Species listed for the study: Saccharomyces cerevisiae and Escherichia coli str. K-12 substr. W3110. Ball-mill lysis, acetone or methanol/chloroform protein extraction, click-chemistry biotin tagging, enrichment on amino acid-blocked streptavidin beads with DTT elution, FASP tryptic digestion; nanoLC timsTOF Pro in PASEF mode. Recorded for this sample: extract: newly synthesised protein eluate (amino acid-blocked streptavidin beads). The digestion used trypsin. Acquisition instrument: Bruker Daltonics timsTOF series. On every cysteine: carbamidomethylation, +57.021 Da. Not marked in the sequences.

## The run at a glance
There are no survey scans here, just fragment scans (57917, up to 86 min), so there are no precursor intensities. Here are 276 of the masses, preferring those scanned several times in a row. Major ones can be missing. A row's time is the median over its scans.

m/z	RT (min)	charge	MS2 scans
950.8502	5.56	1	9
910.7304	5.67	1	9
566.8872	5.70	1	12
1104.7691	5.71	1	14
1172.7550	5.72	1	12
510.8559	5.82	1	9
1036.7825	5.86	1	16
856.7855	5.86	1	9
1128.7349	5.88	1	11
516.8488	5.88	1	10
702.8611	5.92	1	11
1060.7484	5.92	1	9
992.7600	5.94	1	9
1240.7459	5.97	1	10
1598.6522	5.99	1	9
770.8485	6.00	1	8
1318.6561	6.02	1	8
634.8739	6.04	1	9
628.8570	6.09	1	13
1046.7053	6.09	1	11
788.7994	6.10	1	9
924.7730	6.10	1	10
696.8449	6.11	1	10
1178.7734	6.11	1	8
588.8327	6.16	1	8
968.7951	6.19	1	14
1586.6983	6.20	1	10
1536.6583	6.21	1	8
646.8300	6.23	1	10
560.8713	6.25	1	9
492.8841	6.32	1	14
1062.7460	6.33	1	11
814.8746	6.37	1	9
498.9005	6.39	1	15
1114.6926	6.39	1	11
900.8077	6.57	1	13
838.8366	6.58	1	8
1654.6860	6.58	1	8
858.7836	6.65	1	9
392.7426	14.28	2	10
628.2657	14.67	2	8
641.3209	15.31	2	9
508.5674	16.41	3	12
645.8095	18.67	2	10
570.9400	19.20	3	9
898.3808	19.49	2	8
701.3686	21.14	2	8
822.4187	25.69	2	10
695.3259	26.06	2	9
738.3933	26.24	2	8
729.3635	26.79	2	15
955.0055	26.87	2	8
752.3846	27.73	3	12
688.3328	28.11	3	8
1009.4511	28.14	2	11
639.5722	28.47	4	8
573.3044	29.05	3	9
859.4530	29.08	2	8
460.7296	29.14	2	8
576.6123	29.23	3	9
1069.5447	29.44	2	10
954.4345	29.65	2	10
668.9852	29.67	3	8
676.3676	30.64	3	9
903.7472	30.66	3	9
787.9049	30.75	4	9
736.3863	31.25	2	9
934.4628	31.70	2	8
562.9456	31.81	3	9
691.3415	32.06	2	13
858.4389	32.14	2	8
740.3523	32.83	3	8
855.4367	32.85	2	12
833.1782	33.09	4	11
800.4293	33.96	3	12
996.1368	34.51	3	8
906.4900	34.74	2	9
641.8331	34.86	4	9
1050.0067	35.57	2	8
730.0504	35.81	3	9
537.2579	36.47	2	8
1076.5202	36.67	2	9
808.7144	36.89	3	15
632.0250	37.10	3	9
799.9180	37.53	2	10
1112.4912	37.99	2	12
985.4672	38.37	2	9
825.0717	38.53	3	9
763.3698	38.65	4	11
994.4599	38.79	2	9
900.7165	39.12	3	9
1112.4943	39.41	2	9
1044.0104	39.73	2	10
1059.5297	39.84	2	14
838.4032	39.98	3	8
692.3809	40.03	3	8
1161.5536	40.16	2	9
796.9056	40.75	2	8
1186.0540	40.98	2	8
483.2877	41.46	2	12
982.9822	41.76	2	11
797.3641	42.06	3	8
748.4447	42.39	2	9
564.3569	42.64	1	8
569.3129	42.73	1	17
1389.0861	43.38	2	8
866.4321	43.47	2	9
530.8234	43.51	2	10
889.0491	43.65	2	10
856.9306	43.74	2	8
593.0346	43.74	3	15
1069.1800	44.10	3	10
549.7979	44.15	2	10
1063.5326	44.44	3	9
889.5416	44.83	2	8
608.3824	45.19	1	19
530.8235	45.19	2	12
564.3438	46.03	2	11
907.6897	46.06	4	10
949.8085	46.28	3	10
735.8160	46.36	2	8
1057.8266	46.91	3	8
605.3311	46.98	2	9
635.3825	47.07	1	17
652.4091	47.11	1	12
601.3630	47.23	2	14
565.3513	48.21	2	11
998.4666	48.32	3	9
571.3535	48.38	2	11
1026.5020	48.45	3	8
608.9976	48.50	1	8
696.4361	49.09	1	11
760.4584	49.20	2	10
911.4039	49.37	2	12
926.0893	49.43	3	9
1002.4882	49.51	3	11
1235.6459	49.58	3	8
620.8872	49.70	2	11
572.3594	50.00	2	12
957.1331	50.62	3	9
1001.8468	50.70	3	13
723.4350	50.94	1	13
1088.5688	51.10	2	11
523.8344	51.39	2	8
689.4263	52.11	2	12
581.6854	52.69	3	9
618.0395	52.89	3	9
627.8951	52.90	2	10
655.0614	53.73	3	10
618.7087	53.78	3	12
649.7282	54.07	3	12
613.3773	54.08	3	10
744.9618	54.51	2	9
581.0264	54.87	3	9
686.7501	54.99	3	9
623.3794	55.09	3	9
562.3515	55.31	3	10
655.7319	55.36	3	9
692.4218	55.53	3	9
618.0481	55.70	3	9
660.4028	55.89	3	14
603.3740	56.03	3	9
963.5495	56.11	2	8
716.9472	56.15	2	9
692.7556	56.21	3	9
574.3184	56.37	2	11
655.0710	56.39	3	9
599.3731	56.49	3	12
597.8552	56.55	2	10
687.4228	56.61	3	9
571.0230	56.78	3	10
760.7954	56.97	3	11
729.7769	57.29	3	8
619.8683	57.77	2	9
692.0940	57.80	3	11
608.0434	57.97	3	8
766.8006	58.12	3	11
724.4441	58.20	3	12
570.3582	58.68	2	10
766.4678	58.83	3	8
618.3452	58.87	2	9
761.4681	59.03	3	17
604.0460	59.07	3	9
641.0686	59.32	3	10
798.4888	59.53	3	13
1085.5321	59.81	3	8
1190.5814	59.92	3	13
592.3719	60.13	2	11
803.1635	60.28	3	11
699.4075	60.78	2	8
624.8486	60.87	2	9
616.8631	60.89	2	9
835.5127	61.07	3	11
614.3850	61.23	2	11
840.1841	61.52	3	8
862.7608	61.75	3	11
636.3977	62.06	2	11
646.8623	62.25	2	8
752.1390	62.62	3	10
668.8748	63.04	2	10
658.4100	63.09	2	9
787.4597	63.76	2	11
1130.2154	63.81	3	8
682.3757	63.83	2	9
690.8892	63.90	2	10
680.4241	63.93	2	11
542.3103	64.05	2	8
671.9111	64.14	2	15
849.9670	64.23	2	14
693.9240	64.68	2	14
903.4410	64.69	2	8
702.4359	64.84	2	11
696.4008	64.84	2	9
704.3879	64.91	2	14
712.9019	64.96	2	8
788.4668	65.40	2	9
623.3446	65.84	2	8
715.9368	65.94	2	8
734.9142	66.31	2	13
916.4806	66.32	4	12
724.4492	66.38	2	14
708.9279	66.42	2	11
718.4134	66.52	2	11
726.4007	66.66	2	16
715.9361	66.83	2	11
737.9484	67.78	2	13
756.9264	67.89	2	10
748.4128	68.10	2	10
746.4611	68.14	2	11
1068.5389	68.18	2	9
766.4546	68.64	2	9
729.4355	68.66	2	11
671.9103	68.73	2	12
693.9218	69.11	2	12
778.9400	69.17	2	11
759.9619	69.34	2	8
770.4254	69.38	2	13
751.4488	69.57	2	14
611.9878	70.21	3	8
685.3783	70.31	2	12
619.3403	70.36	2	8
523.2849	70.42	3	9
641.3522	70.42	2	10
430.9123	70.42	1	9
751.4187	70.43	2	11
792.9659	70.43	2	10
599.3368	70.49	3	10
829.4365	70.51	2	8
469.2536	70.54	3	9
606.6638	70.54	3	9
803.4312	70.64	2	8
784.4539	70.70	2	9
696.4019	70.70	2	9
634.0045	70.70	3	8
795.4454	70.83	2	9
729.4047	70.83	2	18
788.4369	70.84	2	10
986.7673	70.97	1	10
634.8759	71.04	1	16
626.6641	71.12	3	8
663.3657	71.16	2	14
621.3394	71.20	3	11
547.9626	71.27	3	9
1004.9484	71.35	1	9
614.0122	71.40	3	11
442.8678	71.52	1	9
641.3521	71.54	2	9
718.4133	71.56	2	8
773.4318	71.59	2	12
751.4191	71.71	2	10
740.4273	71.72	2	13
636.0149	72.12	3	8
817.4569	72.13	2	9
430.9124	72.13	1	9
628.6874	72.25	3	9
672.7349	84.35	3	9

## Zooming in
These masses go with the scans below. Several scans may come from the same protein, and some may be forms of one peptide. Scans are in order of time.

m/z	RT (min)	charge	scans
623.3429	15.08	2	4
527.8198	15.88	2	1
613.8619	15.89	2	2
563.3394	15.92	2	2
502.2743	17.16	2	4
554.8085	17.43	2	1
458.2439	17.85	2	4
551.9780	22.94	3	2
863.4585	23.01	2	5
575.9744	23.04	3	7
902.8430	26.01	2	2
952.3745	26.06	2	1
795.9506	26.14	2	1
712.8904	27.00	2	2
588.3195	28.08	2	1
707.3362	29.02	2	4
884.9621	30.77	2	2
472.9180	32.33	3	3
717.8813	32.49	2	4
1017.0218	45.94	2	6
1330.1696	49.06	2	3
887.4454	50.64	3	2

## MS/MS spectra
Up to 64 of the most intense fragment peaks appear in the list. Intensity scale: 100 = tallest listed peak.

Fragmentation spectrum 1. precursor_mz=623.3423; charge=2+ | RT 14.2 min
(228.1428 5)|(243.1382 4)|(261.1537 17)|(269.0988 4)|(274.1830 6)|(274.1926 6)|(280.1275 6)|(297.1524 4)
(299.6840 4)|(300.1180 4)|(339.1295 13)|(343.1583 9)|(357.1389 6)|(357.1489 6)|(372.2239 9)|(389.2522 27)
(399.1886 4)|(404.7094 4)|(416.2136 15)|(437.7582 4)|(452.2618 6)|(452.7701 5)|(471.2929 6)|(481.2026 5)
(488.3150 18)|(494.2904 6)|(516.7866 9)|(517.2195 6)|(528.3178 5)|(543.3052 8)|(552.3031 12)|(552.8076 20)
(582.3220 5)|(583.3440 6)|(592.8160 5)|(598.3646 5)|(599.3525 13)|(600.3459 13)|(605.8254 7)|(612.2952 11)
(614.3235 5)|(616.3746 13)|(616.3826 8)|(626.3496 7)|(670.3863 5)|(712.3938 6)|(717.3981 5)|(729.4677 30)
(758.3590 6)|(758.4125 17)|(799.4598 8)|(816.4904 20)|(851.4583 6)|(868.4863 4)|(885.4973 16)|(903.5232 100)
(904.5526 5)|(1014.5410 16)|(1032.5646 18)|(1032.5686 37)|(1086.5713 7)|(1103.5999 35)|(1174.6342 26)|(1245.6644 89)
Leading candidate: AAAESSIQVKNK (0.99)
Annotation: 261.1537 is y2; 343.1583 is b4; 372.2239 is y3-NH3; 389.2522 is y3; 416.2136 is SSIQ internal; 452.2618 is y8 2+; 471.2929 is y4-NH3; 488.3150 is y4; 516.7866 is y9 2+; 517.2195 is b6; 543.3052 is y10-H2O 2+; 552.3031 is y10 2+; 599.3525 is y5-NH3; 612.2952 is b7-H2O; 614.3235 is precursor-H2O 2+; 616.3746 is y5; 729.4677 is y6; 758.3590 is b8; 799.4598 is y7-NH3; 816.4904 is y7; 885.4973 is y8-H2O; 903.5232 is y8; 1014.5410 is y9-H2O; 1032.5686 is y9; 1086.5713 is y10-NH3; 1103.5999 is y10; 1174.6342 is y11; 1245.6644 is precursor

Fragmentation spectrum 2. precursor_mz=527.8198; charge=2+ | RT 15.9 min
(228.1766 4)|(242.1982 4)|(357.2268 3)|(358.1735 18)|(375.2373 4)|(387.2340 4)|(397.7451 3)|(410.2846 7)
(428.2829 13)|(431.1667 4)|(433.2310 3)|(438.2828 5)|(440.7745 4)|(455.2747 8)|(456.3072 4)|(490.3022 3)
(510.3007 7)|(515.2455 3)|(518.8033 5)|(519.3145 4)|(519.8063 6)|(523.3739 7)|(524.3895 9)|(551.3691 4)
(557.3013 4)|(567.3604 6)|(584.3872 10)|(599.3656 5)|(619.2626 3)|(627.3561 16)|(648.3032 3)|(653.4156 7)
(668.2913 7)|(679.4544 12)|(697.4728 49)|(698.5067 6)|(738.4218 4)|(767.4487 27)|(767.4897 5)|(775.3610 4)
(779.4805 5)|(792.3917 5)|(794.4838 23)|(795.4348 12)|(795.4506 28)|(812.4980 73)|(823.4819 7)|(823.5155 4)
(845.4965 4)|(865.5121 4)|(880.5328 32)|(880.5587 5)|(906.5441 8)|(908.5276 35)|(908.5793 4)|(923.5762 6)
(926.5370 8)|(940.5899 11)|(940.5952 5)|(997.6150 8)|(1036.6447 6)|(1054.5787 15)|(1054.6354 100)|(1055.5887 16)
Leading candidate: GGKDLRPALK (0.99)
Annotation: 358.1735 is b4; 397.7451 is y7-H2O 2+; 428.2829 is y4; 438.2828 is LRPA internal; 490.3022 is y9-H2O 2+; 519.3145 is precursor-NH3 2+; 567.3604 is y5-NH3; 584.3872 is y5; 599.3656 is a6; 627.3561 is b6; 697.4728 is y6; 767.4487 is a8; 794.4838 is y7-H2O; 795.4506 is b8; 812.4980 is y7; 880.5328 is a9; 908.5276 is b9; 923.5762 is y8-NH3; 940.5952 is y8; 997.6150 is y9; 1054.6354 is precursor

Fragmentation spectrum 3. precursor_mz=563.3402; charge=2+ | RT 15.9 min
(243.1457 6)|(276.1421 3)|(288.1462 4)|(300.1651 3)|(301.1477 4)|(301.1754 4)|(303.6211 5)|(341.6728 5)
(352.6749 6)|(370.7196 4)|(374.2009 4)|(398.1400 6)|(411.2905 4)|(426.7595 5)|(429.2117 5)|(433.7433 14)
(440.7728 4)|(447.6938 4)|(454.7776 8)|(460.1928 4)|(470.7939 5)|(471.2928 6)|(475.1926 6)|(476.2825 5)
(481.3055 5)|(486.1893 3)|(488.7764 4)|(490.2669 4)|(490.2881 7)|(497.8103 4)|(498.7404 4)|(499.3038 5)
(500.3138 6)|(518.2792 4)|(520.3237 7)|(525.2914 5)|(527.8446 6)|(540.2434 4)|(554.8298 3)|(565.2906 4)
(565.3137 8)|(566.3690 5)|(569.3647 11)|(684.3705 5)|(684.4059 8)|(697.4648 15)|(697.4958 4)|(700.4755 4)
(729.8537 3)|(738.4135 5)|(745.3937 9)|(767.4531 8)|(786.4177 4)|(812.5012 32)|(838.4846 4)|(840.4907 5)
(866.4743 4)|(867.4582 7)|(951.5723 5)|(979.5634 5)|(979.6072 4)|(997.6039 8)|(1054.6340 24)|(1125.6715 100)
Relative to scan 2, the neutral mass is about 71.04 Da heavier. The peaks in common include scan 2's y6, y7 and y9. Moved by the same mass: scan 2's b4 to 429.2117 (b5 here), b8 to 866.4743 (b9 here), b9 to 979.5634 (b10 here).
Leading candidate: AGGKDLRPALK (0.99)
Annotation: 243.1457 is GGK internal; 301.1477 is GKD internal; 429.2117 is b5; 433.7433 is b9 2+; 470.7939 is y8 2+; 471.2928 is y8 2+ isotope; 490.2881 is b10 2+; 499.3038 is y9 2+; 554.8298 is precursor-NH3 2+; 697.4648 is y6; 812.5012 is y7; 838.4846 is a9; 866.4743 is b9; 951.5723 is a10; 979.5634 is b10; 979.6072 is y9-H2O; 997.6039 is y9; 1054.6340 is y10; 1125.6715 is precursor

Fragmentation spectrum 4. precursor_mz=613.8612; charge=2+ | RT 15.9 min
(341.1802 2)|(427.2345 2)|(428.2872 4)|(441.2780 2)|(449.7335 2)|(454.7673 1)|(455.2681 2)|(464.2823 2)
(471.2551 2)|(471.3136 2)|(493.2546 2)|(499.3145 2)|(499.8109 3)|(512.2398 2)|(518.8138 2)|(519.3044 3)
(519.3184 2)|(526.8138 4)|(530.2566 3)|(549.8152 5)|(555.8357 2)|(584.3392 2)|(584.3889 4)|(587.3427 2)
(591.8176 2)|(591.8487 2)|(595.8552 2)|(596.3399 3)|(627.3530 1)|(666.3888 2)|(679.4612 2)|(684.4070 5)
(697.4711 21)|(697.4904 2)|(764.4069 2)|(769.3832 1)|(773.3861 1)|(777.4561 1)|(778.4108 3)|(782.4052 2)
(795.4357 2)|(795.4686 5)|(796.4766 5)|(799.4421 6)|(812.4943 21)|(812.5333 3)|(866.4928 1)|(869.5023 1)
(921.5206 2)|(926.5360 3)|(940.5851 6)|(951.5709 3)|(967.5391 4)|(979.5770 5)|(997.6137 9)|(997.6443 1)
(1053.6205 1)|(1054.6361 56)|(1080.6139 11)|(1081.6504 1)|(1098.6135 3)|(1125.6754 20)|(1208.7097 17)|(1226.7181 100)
Against scan 3, the neutral mass is about 101.04 Da heavier. Recurring here: that scan's y6, y7, y9, y9 2+ and y10. Moved by the same mass: scan 3's b5 to 530.2566 (b6 here), b10 to 1080.6139 (b11 here).
Leading candidate: TAGGKDLRPALK (0.99)
Annotation: 428.2872 is y4; 499.3145 is y9 2+; 512.2398 is b6-H2O; 518.8138 is y10-H2O 2+; 519.3044 is y10-NH3 2+; 519.3184 is y10-H2O 2+ isotope; 530.2566 is b6; 584.3889 is y5; 697.4711 is y6; 795.4686 is y7-NH3; 799.4421 is b8; 812.4943 is y7; 940.5851 is y8; 967.5391 is b10; 997.6137 is y9; 1054.6361 is y10; 1080.6139 is b11; 1125.6754 is y11; 1226.7181 is precursor

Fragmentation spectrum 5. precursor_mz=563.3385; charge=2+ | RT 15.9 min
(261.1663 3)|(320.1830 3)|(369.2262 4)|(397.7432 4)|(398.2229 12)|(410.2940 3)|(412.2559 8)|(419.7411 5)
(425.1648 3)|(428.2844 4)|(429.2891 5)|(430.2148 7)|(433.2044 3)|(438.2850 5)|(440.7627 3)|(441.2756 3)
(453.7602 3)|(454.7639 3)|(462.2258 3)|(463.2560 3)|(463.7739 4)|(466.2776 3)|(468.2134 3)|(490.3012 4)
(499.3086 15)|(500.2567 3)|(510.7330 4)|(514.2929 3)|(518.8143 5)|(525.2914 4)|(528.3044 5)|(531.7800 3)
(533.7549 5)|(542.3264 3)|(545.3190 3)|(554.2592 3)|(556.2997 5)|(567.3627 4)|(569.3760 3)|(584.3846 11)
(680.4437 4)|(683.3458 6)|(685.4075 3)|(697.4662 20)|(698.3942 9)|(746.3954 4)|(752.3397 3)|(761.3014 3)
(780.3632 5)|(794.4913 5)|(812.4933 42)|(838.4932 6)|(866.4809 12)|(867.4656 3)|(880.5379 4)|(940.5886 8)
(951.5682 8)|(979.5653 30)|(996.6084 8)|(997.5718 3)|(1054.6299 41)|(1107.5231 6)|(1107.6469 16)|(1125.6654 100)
The same precursor as scan 3 and at about the same time. Recurring here: that scan's b9, b10, y6, y7, y9 2+ and y10.
Leading candidate: AGGKDLRPALK (0.99)
Annotation: 397.7432 is y7-H2O 2+; 398.2229 is b8 2+; 428.2844 is y4; 490.3012 is y9-H2O 2+; 499.3086 is y9 2+; 518.8143 is y10-H2O 2+; 567.3627 is y5-NH3; 584.3846 is y5; 680.4437 is y6-NH3; 697.4662 is y6; 698.3942 is b7; 794.4913 is y7-H2O; 812.4933 is y7; 866.4809 is b9; 940.5886 is y8; 951.5682 is a10; 979.5653 is b10; 1054.6299 is y10; 1125.6654 is precursor

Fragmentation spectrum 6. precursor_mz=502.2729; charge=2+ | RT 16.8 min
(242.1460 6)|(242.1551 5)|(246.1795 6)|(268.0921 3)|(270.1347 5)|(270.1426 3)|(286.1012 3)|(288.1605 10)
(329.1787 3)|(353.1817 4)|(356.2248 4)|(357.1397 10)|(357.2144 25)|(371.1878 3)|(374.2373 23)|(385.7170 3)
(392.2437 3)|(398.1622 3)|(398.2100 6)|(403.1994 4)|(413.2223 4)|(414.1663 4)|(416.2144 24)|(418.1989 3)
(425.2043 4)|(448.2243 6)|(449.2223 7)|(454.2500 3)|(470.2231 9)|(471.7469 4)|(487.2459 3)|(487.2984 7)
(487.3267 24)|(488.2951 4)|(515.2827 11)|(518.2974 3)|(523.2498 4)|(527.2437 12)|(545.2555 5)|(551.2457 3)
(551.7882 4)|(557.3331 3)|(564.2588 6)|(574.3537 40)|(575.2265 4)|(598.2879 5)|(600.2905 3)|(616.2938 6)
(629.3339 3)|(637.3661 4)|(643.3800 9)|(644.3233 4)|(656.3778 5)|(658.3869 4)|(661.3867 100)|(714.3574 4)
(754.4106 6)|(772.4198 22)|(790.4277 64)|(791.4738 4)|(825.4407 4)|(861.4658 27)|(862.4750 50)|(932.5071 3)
Compared with scan 1, this peptide measures about 242.14 Da lighter. Moved by the same mass: scan 1's y4 to 246.1795 (y2 here), y5 to 374.2373 (y3 here), y6 to 487.3267 (y4 here), y7 to 574.3537 (y5 here), y8 to 661.3867 (y6 here).
Leading candidate: AAAESSIQVK (0.99)
Annotation: 246.1795 is y2; 329.1787 is SIQ internal; 357.2144 is y3-NH3; 374.2373 is y3; 416.2144 is SSIQ internal; 487.3267 is y4; 557.3331 is y5-NH3; 574.3537 is y5; 643.3800 is y6-H2O; 661.3867 is y6; 772.4198 is y7-H2O; 790.4277 is y7; 861.4658 is y8; 932.5071 is y9

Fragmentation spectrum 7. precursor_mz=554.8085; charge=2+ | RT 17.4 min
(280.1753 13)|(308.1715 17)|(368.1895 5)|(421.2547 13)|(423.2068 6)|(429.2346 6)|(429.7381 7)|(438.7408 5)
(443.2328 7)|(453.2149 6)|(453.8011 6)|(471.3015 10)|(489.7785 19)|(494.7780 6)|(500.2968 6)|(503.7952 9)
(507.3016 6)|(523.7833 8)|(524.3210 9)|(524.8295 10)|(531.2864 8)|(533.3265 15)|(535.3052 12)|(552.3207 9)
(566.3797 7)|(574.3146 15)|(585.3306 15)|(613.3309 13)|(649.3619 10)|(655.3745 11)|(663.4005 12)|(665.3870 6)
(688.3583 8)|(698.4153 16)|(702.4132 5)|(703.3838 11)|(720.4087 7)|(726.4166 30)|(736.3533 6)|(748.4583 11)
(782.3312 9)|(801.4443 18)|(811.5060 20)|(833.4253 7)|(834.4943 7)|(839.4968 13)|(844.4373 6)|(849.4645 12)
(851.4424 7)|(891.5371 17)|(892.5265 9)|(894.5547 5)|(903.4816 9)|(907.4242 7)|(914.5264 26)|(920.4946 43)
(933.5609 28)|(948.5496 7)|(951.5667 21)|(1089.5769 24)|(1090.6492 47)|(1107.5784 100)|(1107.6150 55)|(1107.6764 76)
Leading candidate: GHIINKGEAIG (0.99)
Annotation: 280.1753 is a3; 308.1715 is b3; 421.2547 is b4; 507.3016 is a5; 535.3052 is b5; 574.3146 is y6; 663.4005 is b6; 688.3583 is y7; 702.4132 is b7-H2O; 703.3838 is b7-NH3; 720.4087 is b7; 801.4443 is y8; 849.4645 is b8; 903.4816 is b9-NH3; 914.5264 is y9; 920.4946 is b9

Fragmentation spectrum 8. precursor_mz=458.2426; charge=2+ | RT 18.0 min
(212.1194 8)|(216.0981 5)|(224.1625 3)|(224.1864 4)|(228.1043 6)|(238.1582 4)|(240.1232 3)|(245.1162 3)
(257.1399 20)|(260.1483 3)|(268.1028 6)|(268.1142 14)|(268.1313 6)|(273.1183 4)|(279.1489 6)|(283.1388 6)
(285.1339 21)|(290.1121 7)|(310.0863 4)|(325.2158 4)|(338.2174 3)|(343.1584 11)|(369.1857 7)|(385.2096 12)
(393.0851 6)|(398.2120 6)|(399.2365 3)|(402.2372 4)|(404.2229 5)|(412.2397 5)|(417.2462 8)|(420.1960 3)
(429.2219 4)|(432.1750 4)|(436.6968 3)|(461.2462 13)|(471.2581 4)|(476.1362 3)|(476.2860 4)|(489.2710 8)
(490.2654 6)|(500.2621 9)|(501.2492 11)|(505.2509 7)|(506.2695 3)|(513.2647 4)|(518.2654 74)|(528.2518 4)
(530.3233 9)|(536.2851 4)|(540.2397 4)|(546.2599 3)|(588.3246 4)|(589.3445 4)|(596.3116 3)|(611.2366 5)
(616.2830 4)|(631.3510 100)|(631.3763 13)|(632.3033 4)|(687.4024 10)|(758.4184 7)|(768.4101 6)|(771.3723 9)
Leading candidate: FHIGGAASR (0.99)
Annotation: 257.1399 is a2; 285.1339 is b2; 404.2229 is y4; 461.2462 is y5; 500.2621 is y6-H2O; 518.2654 is y6; 631.3510 is y7; 768.4101 is y8

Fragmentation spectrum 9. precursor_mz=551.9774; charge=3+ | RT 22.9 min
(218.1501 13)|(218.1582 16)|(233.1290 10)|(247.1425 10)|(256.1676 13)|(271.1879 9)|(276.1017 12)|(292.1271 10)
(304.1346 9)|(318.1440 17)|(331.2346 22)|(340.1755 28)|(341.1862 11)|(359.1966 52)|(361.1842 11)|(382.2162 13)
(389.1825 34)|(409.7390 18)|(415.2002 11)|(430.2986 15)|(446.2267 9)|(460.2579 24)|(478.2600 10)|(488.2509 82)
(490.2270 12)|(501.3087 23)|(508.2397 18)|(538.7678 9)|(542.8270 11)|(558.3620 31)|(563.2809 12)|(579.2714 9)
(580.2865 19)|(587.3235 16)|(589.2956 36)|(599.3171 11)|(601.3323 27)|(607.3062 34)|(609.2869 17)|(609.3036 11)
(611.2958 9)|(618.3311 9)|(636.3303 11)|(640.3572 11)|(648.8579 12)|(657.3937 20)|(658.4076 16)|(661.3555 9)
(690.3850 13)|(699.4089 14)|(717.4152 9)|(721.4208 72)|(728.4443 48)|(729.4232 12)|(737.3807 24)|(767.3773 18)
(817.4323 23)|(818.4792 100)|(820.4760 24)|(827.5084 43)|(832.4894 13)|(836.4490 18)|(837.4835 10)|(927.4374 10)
Leading candidate: TKESYKVPYGAVLAK (0.99)
Annotation: 218.1501 is y2; 292.1271 is YGA internal; 318.1440 is PYG internal; 331.2346 is y3; 341.1862 is b3-H2O; 359.1966 is b3; 389.1825 is PYGA internal; 409.7390 is y8 2+; 430.2986 is y4; 446.2267 is b4; 488.2509 is PYGAV internal; 508.2397 is KESY internal; 558.3620 is y6; 601.3323 is PYGAVL internal; 609.2869 is b5; 721.4208 is y7; 737.3807 is b6; 818.4792 is y8; 836.4490 is b7

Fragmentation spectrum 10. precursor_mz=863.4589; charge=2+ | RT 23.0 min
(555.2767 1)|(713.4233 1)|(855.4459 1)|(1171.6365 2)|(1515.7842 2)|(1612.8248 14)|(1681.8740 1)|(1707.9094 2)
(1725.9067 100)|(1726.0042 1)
Leading candidate: IPQESGGTKDITGGLPR (0.90)
Annotation: 555.2767 is b5; 713.4233 is y7; 1171.6365 is y12; 1515.7842 is y15; 1612.8248 is y16; 1725.9067 is precursor

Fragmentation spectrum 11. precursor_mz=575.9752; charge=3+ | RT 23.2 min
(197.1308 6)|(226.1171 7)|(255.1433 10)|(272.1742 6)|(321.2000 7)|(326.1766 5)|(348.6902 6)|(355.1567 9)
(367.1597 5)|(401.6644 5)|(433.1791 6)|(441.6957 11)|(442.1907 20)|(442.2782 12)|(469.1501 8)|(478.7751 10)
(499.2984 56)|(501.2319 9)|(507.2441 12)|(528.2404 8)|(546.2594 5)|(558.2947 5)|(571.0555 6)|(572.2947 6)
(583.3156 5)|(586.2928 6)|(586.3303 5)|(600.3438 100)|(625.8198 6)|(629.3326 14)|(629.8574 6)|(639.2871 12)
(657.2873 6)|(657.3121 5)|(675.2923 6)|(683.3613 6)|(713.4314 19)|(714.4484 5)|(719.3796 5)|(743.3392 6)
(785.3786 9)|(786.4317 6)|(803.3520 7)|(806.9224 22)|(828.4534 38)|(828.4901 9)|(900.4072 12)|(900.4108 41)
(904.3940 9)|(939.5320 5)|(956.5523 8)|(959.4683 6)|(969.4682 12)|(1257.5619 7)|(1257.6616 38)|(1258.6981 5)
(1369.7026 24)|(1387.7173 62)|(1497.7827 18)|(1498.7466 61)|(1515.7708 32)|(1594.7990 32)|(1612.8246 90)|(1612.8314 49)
The same neutral mass as scan 10, at another charge and at about the same time. The peaks in common include that scan's y7, y15 and y16.
Leading candidate: IPQESGGTKDITGGLPR (0.99)
Annotation: 226.1171 is PQ internal; 255.1433 is y2-NH3; 272.1742 is y2; 442.1907 is PQES internal; 442.2782 is y4; 478.7751 is y9 2+; 499.2984 is y5; 507.2441 is b10 2+; 583.3156 is y6-NH3; 586.3303 is y12 2+; 600.3438 is y6; 713.4314 is y7; 806.9224 is y16 2+; 828.4534 is y8; 939.5320 is y9-NH3; 956.5523 is y9; 1258.6981 is y13; 1369.7026 is y14-H2O; 1387.7173 is y14; 1497.7827 is y15-H2O; 1498.7466 is y15-NH3; 1515.7708 is y15; 1594.7990 is y16-H2O; 1612.8314 is y16

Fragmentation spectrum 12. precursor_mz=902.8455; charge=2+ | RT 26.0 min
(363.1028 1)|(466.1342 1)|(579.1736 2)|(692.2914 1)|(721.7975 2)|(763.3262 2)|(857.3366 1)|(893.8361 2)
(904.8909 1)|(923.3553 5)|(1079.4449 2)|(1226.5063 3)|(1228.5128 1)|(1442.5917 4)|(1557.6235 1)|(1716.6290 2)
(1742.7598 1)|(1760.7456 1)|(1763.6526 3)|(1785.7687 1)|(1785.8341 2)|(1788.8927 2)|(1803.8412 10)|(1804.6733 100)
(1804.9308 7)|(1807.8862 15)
Leading candidate: SCDTDFGVCAHCYGR (0.99)
Annotation: 579.1736 is b5; 692.2914 is y5; 721.7975 is y12 2+; 763.3262 is y6; 893.8361 is precursor-H2O 2+; 923.3553 is y7; 1079.4449 is y9; 1226.5063 is y10; 1442.5917 is y12; 1557.6235 is y13; 1804.6733 is precursor

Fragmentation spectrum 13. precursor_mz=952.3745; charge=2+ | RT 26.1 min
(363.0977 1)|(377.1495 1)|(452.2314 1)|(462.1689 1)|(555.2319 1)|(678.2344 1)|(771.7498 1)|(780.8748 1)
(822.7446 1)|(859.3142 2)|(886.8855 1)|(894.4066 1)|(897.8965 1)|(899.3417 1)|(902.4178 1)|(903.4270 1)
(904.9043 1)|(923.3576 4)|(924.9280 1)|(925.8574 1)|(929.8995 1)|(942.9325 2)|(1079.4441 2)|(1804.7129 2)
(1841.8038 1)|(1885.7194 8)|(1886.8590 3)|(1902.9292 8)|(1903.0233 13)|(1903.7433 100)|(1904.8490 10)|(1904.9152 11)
Compared with scan 12, this peptide measures about 99.06 Da heavier. Shared peaks include that scan's y7 and y9. Moved by the same mass: that scan's b5 to 678.2344 (b6 here).
Leading candidate: VSCDTDFGVCAHCYGR (0.90)
Annotation: 462.1689 is b4; 555.2319 is y4; 678.2344 is b6; 859.3142 is y14 2+; 923.3576 is y7; 1079.4441 is y9; 1804.7129 is y15; 1903.7433 is precursor

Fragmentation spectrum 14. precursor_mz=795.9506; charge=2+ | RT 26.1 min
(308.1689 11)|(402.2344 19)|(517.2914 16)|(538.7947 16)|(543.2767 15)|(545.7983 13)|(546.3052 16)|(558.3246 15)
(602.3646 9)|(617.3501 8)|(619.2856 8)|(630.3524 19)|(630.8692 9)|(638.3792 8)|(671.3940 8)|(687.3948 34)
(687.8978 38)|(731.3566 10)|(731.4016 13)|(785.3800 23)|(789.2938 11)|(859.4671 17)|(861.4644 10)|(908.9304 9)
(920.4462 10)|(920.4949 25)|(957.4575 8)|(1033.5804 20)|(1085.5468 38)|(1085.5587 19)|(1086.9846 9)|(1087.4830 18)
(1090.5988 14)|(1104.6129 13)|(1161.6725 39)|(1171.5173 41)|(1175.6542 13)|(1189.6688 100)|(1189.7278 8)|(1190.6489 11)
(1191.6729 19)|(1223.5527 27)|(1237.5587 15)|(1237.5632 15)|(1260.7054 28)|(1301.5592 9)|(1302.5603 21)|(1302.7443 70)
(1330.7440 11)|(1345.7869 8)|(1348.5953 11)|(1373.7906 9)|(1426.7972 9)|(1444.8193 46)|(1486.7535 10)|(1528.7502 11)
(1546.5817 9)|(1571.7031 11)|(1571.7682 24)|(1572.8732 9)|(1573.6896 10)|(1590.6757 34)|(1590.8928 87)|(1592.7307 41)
Leading candidate: GHIINKGEAIGVIAAQ (0.99)
Annotation: 308.1689 is b3; 402.2344 is y4; 517.2914 is b10 2+; 545.7983 is b11 2+; 546.3052 is b11 2+ isotope; 558.3246 is y6; 687.3948 is b14 2+; 687.8978 is b14 2+ isotope; 920.4949 is b9; 1033.5804 is b10; 1090.5988 is b11; 1161.6725 is a12; 1189.6688 is b12; 1302.7443 is b13; 1345.7869 is a14; 1373.7906 is b14; 1426.7972 is b15-H2O; 1444.8193 is b15; 1590.8928 is precursor

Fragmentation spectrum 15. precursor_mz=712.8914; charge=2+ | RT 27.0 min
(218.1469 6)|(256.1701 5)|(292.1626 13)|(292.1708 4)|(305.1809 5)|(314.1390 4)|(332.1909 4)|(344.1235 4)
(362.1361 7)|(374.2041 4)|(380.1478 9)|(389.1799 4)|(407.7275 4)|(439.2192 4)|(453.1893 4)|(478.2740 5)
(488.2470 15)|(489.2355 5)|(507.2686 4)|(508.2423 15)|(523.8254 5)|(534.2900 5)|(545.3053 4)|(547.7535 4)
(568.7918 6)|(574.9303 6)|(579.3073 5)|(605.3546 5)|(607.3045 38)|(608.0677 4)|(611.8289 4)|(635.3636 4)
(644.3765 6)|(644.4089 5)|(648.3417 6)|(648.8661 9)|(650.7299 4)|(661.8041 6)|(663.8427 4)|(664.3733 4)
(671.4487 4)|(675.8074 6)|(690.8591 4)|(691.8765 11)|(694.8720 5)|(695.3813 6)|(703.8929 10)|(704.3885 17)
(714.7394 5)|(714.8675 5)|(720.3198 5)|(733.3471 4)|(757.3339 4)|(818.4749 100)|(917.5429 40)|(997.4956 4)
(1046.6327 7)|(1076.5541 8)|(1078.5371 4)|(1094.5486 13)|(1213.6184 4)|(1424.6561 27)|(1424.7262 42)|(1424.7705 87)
Against scan 9, the neutral mass is about 229.14 Da lighter. The peaks in common include scan 9's y2 and y8. Shifted by that mass: scan 9's b5 to 380.1478 (b3 here), b6 to 508.2423 (b4 here), b7 to 607.3045 (b5 here).
Leading candidate: ESYKVPYGAVLAK (0.90)
Annotation: 218.1469 is y2; 362.1361 is b3-H2O; 380.1478 is b3; 389.1799 is PYGA internal; 488.2470 is PYGAV internal; 489.2355 is b9-H2O 2+; 508.2423 is b4; 607.3045 is b5; 703.8929 is precursor-H2O 2+; 704.3885 is precursor-NH3 2+; 818.4749 is y8; 917.5429 is y9; 1076.5541 is b10-H2O; 1094.5486 is b10; 1424.7705 is precursor

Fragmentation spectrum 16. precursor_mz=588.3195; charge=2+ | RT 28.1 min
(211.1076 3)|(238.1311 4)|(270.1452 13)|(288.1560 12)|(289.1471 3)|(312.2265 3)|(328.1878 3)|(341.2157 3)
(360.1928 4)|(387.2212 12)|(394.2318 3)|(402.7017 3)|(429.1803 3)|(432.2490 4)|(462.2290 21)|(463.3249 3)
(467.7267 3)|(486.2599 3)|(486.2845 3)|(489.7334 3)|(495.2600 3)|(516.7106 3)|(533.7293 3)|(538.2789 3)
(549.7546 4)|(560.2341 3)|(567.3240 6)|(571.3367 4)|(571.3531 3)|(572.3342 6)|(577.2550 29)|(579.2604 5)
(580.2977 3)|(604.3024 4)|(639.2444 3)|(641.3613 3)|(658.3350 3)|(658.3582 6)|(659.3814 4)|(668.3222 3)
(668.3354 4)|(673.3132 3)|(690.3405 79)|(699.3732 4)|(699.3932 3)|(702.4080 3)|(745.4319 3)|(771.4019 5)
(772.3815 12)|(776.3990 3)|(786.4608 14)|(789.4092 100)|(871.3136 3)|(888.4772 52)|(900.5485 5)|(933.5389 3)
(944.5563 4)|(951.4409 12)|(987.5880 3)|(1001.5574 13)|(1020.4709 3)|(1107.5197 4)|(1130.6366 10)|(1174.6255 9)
Leading candidate: SSLVVLDSAER (0.99)
Annotation: 270.1452 is b3-H2O; 288.1560 is b3; 312.2265 is LVV internal; 328.1878 is VLD internal; 387.2212 is b4; 462.2290 is y4; 486.2845 is b5; 560.2341 is y5-NH3; 577.2550 is y5; 673.3132 is y6-NH3; 690.3405 is y6; 771.4019 is y7-H2O; 772.3815 is y7-NH3; 789.4092 is y7; 888.4772 is y8; 1001.5574 is y9

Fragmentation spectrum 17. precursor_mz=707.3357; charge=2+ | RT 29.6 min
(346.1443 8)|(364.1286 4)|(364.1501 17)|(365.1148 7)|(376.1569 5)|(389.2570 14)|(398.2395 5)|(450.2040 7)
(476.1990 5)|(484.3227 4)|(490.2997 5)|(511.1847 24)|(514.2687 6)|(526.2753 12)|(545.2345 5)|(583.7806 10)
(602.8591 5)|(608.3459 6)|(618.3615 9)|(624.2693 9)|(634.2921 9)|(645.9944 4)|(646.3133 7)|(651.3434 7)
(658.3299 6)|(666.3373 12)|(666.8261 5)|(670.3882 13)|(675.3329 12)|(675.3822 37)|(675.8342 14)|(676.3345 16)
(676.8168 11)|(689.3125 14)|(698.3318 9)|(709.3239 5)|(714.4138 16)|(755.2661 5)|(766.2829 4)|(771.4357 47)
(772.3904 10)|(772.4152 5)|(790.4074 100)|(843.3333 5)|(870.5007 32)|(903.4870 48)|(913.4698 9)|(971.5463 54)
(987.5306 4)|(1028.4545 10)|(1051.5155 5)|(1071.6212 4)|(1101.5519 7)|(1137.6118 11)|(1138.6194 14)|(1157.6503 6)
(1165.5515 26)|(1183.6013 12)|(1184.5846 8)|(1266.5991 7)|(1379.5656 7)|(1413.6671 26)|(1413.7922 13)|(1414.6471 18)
Leading candidate: FTDM(ox)IDGQTITR (0.99)
Annotation: 346.1443 is b3-H2O; 364.1501 is b3; 389.2570 is y3; 490.2997 is y4; 511.1847 is b4; 618.3615 is y5; 624.2693 is b5; 675.3822 is y6; 698.3318 is precursor-H2O 2+; 772.3904 is y7-H2O; 790.4074 is y7; 903.4870 is y8; 1101.5519 is y10-CH4SO; 1165.5515 is y10; 1266.5991 is y11; 1413.6671 is precursor
Likely interfering peptide: LSGSVTVGETPVIR, 2+, precursor 707.90. Ions: 484.3227 is y4; 714.4138 is y6; 771.4357 is y7; 870.5007 is y8; 971.5463 is y9; 1157.6503 is y11

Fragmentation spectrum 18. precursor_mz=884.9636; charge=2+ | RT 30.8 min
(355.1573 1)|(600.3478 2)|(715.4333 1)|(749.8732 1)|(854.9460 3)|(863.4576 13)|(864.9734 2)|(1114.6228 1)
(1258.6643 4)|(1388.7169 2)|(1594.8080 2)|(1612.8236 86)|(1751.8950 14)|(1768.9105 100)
Leading candidate: (carb)-IPQESGGTKDITGGLPR (0.40); alternatively something else (0.60)
Annotation: 600.3478 is y6; 749.8732 is y15-NH3 2+; 1114.6228 is y11; 1258.6643 is y13; 1594.8080 is b16; 1612.8236 is y16; 1768.9105 is precursor

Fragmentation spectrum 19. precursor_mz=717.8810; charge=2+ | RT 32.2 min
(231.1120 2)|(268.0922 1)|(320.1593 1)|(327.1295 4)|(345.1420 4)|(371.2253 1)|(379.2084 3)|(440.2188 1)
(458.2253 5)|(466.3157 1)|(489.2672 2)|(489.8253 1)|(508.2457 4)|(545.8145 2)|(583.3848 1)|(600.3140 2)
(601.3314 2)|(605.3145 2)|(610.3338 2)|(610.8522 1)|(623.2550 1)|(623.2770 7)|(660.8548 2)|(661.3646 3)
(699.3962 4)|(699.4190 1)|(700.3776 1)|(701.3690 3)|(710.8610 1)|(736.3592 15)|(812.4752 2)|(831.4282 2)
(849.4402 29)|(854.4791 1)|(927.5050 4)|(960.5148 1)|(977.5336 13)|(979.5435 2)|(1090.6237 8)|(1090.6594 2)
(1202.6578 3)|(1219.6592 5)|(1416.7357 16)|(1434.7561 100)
Leading candidate: NTELKLIDEFGR (0.99)
Annotation: 327.1295 is b3-H2O; 345.1420 is b3; 371.2253 is ELK internal; 379.2084 is y3; 440.2188 is b4-H2O; 458.2253 is b4; 489.2672 is y8 2+; 508.2457 is y4; 545.8145 is y9 2+; 601.3314 is y10-H2O 2+; 610.3338 is y10 2+; 623.2770 is y5; 660.8548 is y11 2+; 699.3962 is b6; 736.3592 is y6; 812.4752 is b7; 831.4282 is y7-H2O; 849.4402 is y7; 927.5050 is b8; 960.5148 is y8-NH3; 977.5336 is y8; 1090.6237 is y9; 1202.6578 is y10-NH3; 1219.6592 is y10; 1434.7561 is precursor

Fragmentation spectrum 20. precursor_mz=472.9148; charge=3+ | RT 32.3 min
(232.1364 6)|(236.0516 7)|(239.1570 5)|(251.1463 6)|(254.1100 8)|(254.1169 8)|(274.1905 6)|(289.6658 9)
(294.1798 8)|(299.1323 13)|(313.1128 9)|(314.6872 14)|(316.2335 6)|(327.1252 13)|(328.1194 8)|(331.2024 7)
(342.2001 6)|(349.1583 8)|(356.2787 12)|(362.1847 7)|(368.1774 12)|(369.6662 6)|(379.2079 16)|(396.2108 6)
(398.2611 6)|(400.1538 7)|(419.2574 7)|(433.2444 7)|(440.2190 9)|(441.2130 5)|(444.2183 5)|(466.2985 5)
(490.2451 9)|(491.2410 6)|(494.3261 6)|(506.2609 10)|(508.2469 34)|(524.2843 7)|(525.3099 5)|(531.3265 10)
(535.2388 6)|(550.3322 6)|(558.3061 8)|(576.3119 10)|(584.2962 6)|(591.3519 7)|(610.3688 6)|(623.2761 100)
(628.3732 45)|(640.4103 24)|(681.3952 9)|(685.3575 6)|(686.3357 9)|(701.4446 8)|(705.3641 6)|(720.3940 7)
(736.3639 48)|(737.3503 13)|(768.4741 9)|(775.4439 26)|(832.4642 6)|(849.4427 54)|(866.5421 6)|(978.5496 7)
Relative to scan 19, this peptide measures about 18.02 Da lighter. Recurring here: that scan's y3, y4, y5, y6 and y7. Moved by the same mass: that scan's b3 to 327.1252.
Leading candidate: NT(-h2o)ELKLIDEFGR (0.55); alternatively NTE(-h2o)LKLIDEFGR (0.25); alternatively something else (0.20)
Localization is not certain.
Annotation (first sequence): 232.1364 is y2; 299.1323 is a3; 327.1252 is b3; 342.2001 is LID internal; 362.1847 is y3-NH3; 379.2079 is y3; 440.2190 is b4; 490.2451 is y4-H2O; 508.2469 is y4; 584.2962 is b10-H2O 2+; 623.2761 is y5; 681.3952 is b6; 736.3639 is y6; 849.4427 is y7

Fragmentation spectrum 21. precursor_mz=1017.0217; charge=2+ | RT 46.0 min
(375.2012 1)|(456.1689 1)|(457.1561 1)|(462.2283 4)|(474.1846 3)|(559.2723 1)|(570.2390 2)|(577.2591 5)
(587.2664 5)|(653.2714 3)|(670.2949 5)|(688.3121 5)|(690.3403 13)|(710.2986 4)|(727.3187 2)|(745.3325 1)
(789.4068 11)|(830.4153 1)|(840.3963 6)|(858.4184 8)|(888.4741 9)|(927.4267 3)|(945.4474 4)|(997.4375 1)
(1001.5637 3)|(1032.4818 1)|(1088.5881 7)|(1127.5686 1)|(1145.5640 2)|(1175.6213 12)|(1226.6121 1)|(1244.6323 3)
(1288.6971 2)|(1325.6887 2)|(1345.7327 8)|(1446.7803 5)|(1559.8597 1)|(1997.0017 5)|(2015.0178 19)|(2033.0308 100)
Compared with scan 16, this peptide measures about 857.40 Da heavier. The peaks in common include that scan's y4, y5, y6, y7, y8 and y9. Shifted by that mass: scan 16's b3 to 1145.5640 (b11 here), b4 to 1244.6323 (b12 here).
Leading candidate: QTDELTGLSSLVVLDSAER (0.99)
Annotation: 375.2012 is y3; 456.1689 is b4-H2O; 457.1561 is b4-NH3; 462.2283 is y4; 474.1846 is b4; 559.2723 is a5; 570.2390 is b5-NH3; 577.2591 is y5; 587.2664 is b5; 670.2949 is b6-H2O; 688.3121 is b6; 690.3403 is y6; 727.3187 is b7-H2O; 745.3325 is b7; 789.4068 is y7; 840.3963 is b8-H2O; 858.4184 is b8; 888.4741 is y8; 945.4474 is b9; 1001.5637 is y9; 1032.4818 is b10; 1088.5881 is y10; 1127.5686 is b11-H2O; 1145.5640 is b11; 1175.6213 is y11; 1226.6121 is b12-H2O; 1244.6323 is b12; 1288.6971 is y12; 1325.6887 is b13-H2O; 1345.7327 is y13; 1446.7803 is y14; 1559.8597 is y15; 2033.0308 is precursor

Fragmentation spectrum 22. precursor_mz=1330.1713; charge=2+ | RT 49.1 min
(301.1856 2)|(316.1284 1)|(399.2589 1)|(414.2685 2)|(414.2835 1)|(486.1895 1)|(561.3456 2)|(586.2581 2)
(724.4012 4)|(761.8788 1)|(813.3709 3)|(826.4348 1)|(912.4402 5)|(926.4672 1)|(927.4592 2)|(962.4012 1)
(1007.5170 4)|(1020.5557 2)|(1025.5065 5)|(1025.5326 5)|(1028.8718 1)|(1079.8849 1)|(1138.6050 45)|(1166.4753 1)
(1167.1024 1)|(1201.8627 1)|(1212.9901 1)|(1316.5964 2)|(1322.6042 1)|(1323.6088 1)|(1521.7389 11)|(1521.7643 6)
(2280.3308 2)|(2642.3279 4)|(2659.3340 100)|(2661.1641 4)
Leading candidate: IVDAQGNDVLIPGTDMPAQYFLPGK (0.90)
Annotation: 301.1856 is y3; 414.2685 is y4; 561.3456 is y5; 724.4012 is y6; 813.3709 is b8; 912.4402 is b9; 1007.5170 is b10-H2O; 1020.5557 is y9; 1025.5326 is b10; 1138.6050 is b11; 1521.7389 is y14; 2659.3340 is precursor

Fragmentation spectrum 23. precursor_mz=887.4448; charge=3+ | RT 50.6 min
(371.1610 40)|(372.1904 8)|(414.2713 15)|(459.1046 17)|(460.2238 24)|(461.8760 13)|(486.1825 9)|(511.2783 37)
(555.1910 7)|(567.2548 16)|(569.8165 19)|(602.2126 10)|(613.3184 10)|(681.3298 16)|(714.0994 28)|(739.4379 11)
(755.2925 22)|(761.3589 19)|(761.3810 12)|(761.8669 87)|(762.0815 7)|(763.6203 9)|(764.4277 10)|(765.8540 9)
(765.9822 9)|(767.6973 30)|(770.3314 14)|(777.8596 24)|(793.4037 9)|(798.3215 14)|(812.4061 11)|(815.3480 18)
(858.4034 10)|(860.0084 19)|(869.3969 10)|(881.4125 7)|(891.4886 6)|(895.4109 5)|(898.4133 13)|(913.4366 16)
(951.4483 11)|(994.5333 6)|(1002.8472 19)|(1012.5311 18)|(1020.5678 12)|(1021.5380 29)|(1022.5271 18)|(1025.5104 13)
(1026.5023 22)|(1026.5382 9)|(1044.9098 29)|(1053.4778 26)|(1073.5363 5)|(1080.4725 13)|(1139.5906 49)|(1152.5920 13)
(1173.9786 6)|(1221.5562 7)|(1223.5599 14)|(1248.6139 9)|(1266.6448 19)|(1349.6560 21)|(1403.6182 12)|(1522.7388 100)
Leading candidate: IVDAQGNDVLIPGTDMPAQ(deam)YFLPGK (0.25); alternatively IVDAQGN(deam)DVLIPGTDMPAQYFLPGK (0.25); alternatively something else (0.50)
Localization is not certain.
Annotation (first sequence): 414.2713 is y4; 511.2783 is y9 2+; 681.3298 is b7-NH3; 761.8669 is y14 2+; 895.4109 is b9-NH3; 1021.5380 is y9; 1025.5104 is b10; 1152.5920 is y10; 1522.7388 is y14

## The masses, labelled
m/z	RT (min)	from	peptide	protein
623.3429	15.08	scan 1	AAAESSIQVKNK	rpoC
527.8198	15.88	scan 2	GGKDLRPALK	rpoC
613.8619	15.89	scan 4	TAGGKDLRPALK	rpoC
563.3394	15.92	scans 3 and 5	AGGKDLRPALK	rpoC
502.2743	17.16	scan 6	AAAESSIQVK	rpoC
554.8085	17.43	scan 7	GHIINKGEAIG	rpoC
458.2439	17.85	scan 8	FHIGGAASR	rpoC
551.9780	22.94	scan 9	TKESYKVPYGAVLAK	rpoC
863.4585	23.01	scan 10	IPQESGGTKDITGGLPR	rpoC
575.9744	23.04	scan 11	IPQESGGTKDITGGLPR	rpoC
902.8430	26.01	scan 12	SCDTDFGVCAHCYGR	rpoC
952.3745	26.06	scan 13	VSCDTDFGVCAHCYGR	rpoC
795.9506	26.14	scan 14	GHIINKGEAIGVIAAQ	rpoC
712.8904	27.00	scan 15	ESYKVPYGAVLAK	rpoC
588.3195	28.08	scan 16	SSLVVLDSAER	rpoC
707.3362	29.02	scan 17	FTDM(ox)IDGQTITR	rpoC
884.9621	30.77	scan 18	(carb)-IPQESGGTKDITGGLPR (only a guess)	rpoC, if the peptide is right
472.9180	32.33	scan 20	NT(-h2o)ELKLIDEFGR (uncertain)	rpoC, if the peptide is right
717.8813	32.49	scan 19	NTELKLIDEFGR	rpoC
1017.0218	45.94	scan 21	QTDELTGLSSLVVLDSAER	rpoC
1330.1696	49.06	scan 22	IVDAQGNDVLIPGTDMPAQYFLPGK	rpoC
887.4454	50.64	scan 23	IVDAQGNDVLIPGTDMPAQ(deam)YFLPGK (only a guess)	rpoC, if the peptide is right

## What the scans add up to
- Scans 1, 2, 3, 4, 5, 6, 7, 8, 9, 10, 11, 12, 13, 14, 15, 16, 17, 19, 21 and 22: 18 peptides of DNA-directed RNA polymerase subunit beta' (rpoC, P0A8T8). These scans cover residues 886-901, 906-921, 935-955, 979-1005, 1037-1104 and 1124-1140 of its 1407 residues. Scans 18, 20 and 23 may belong here too.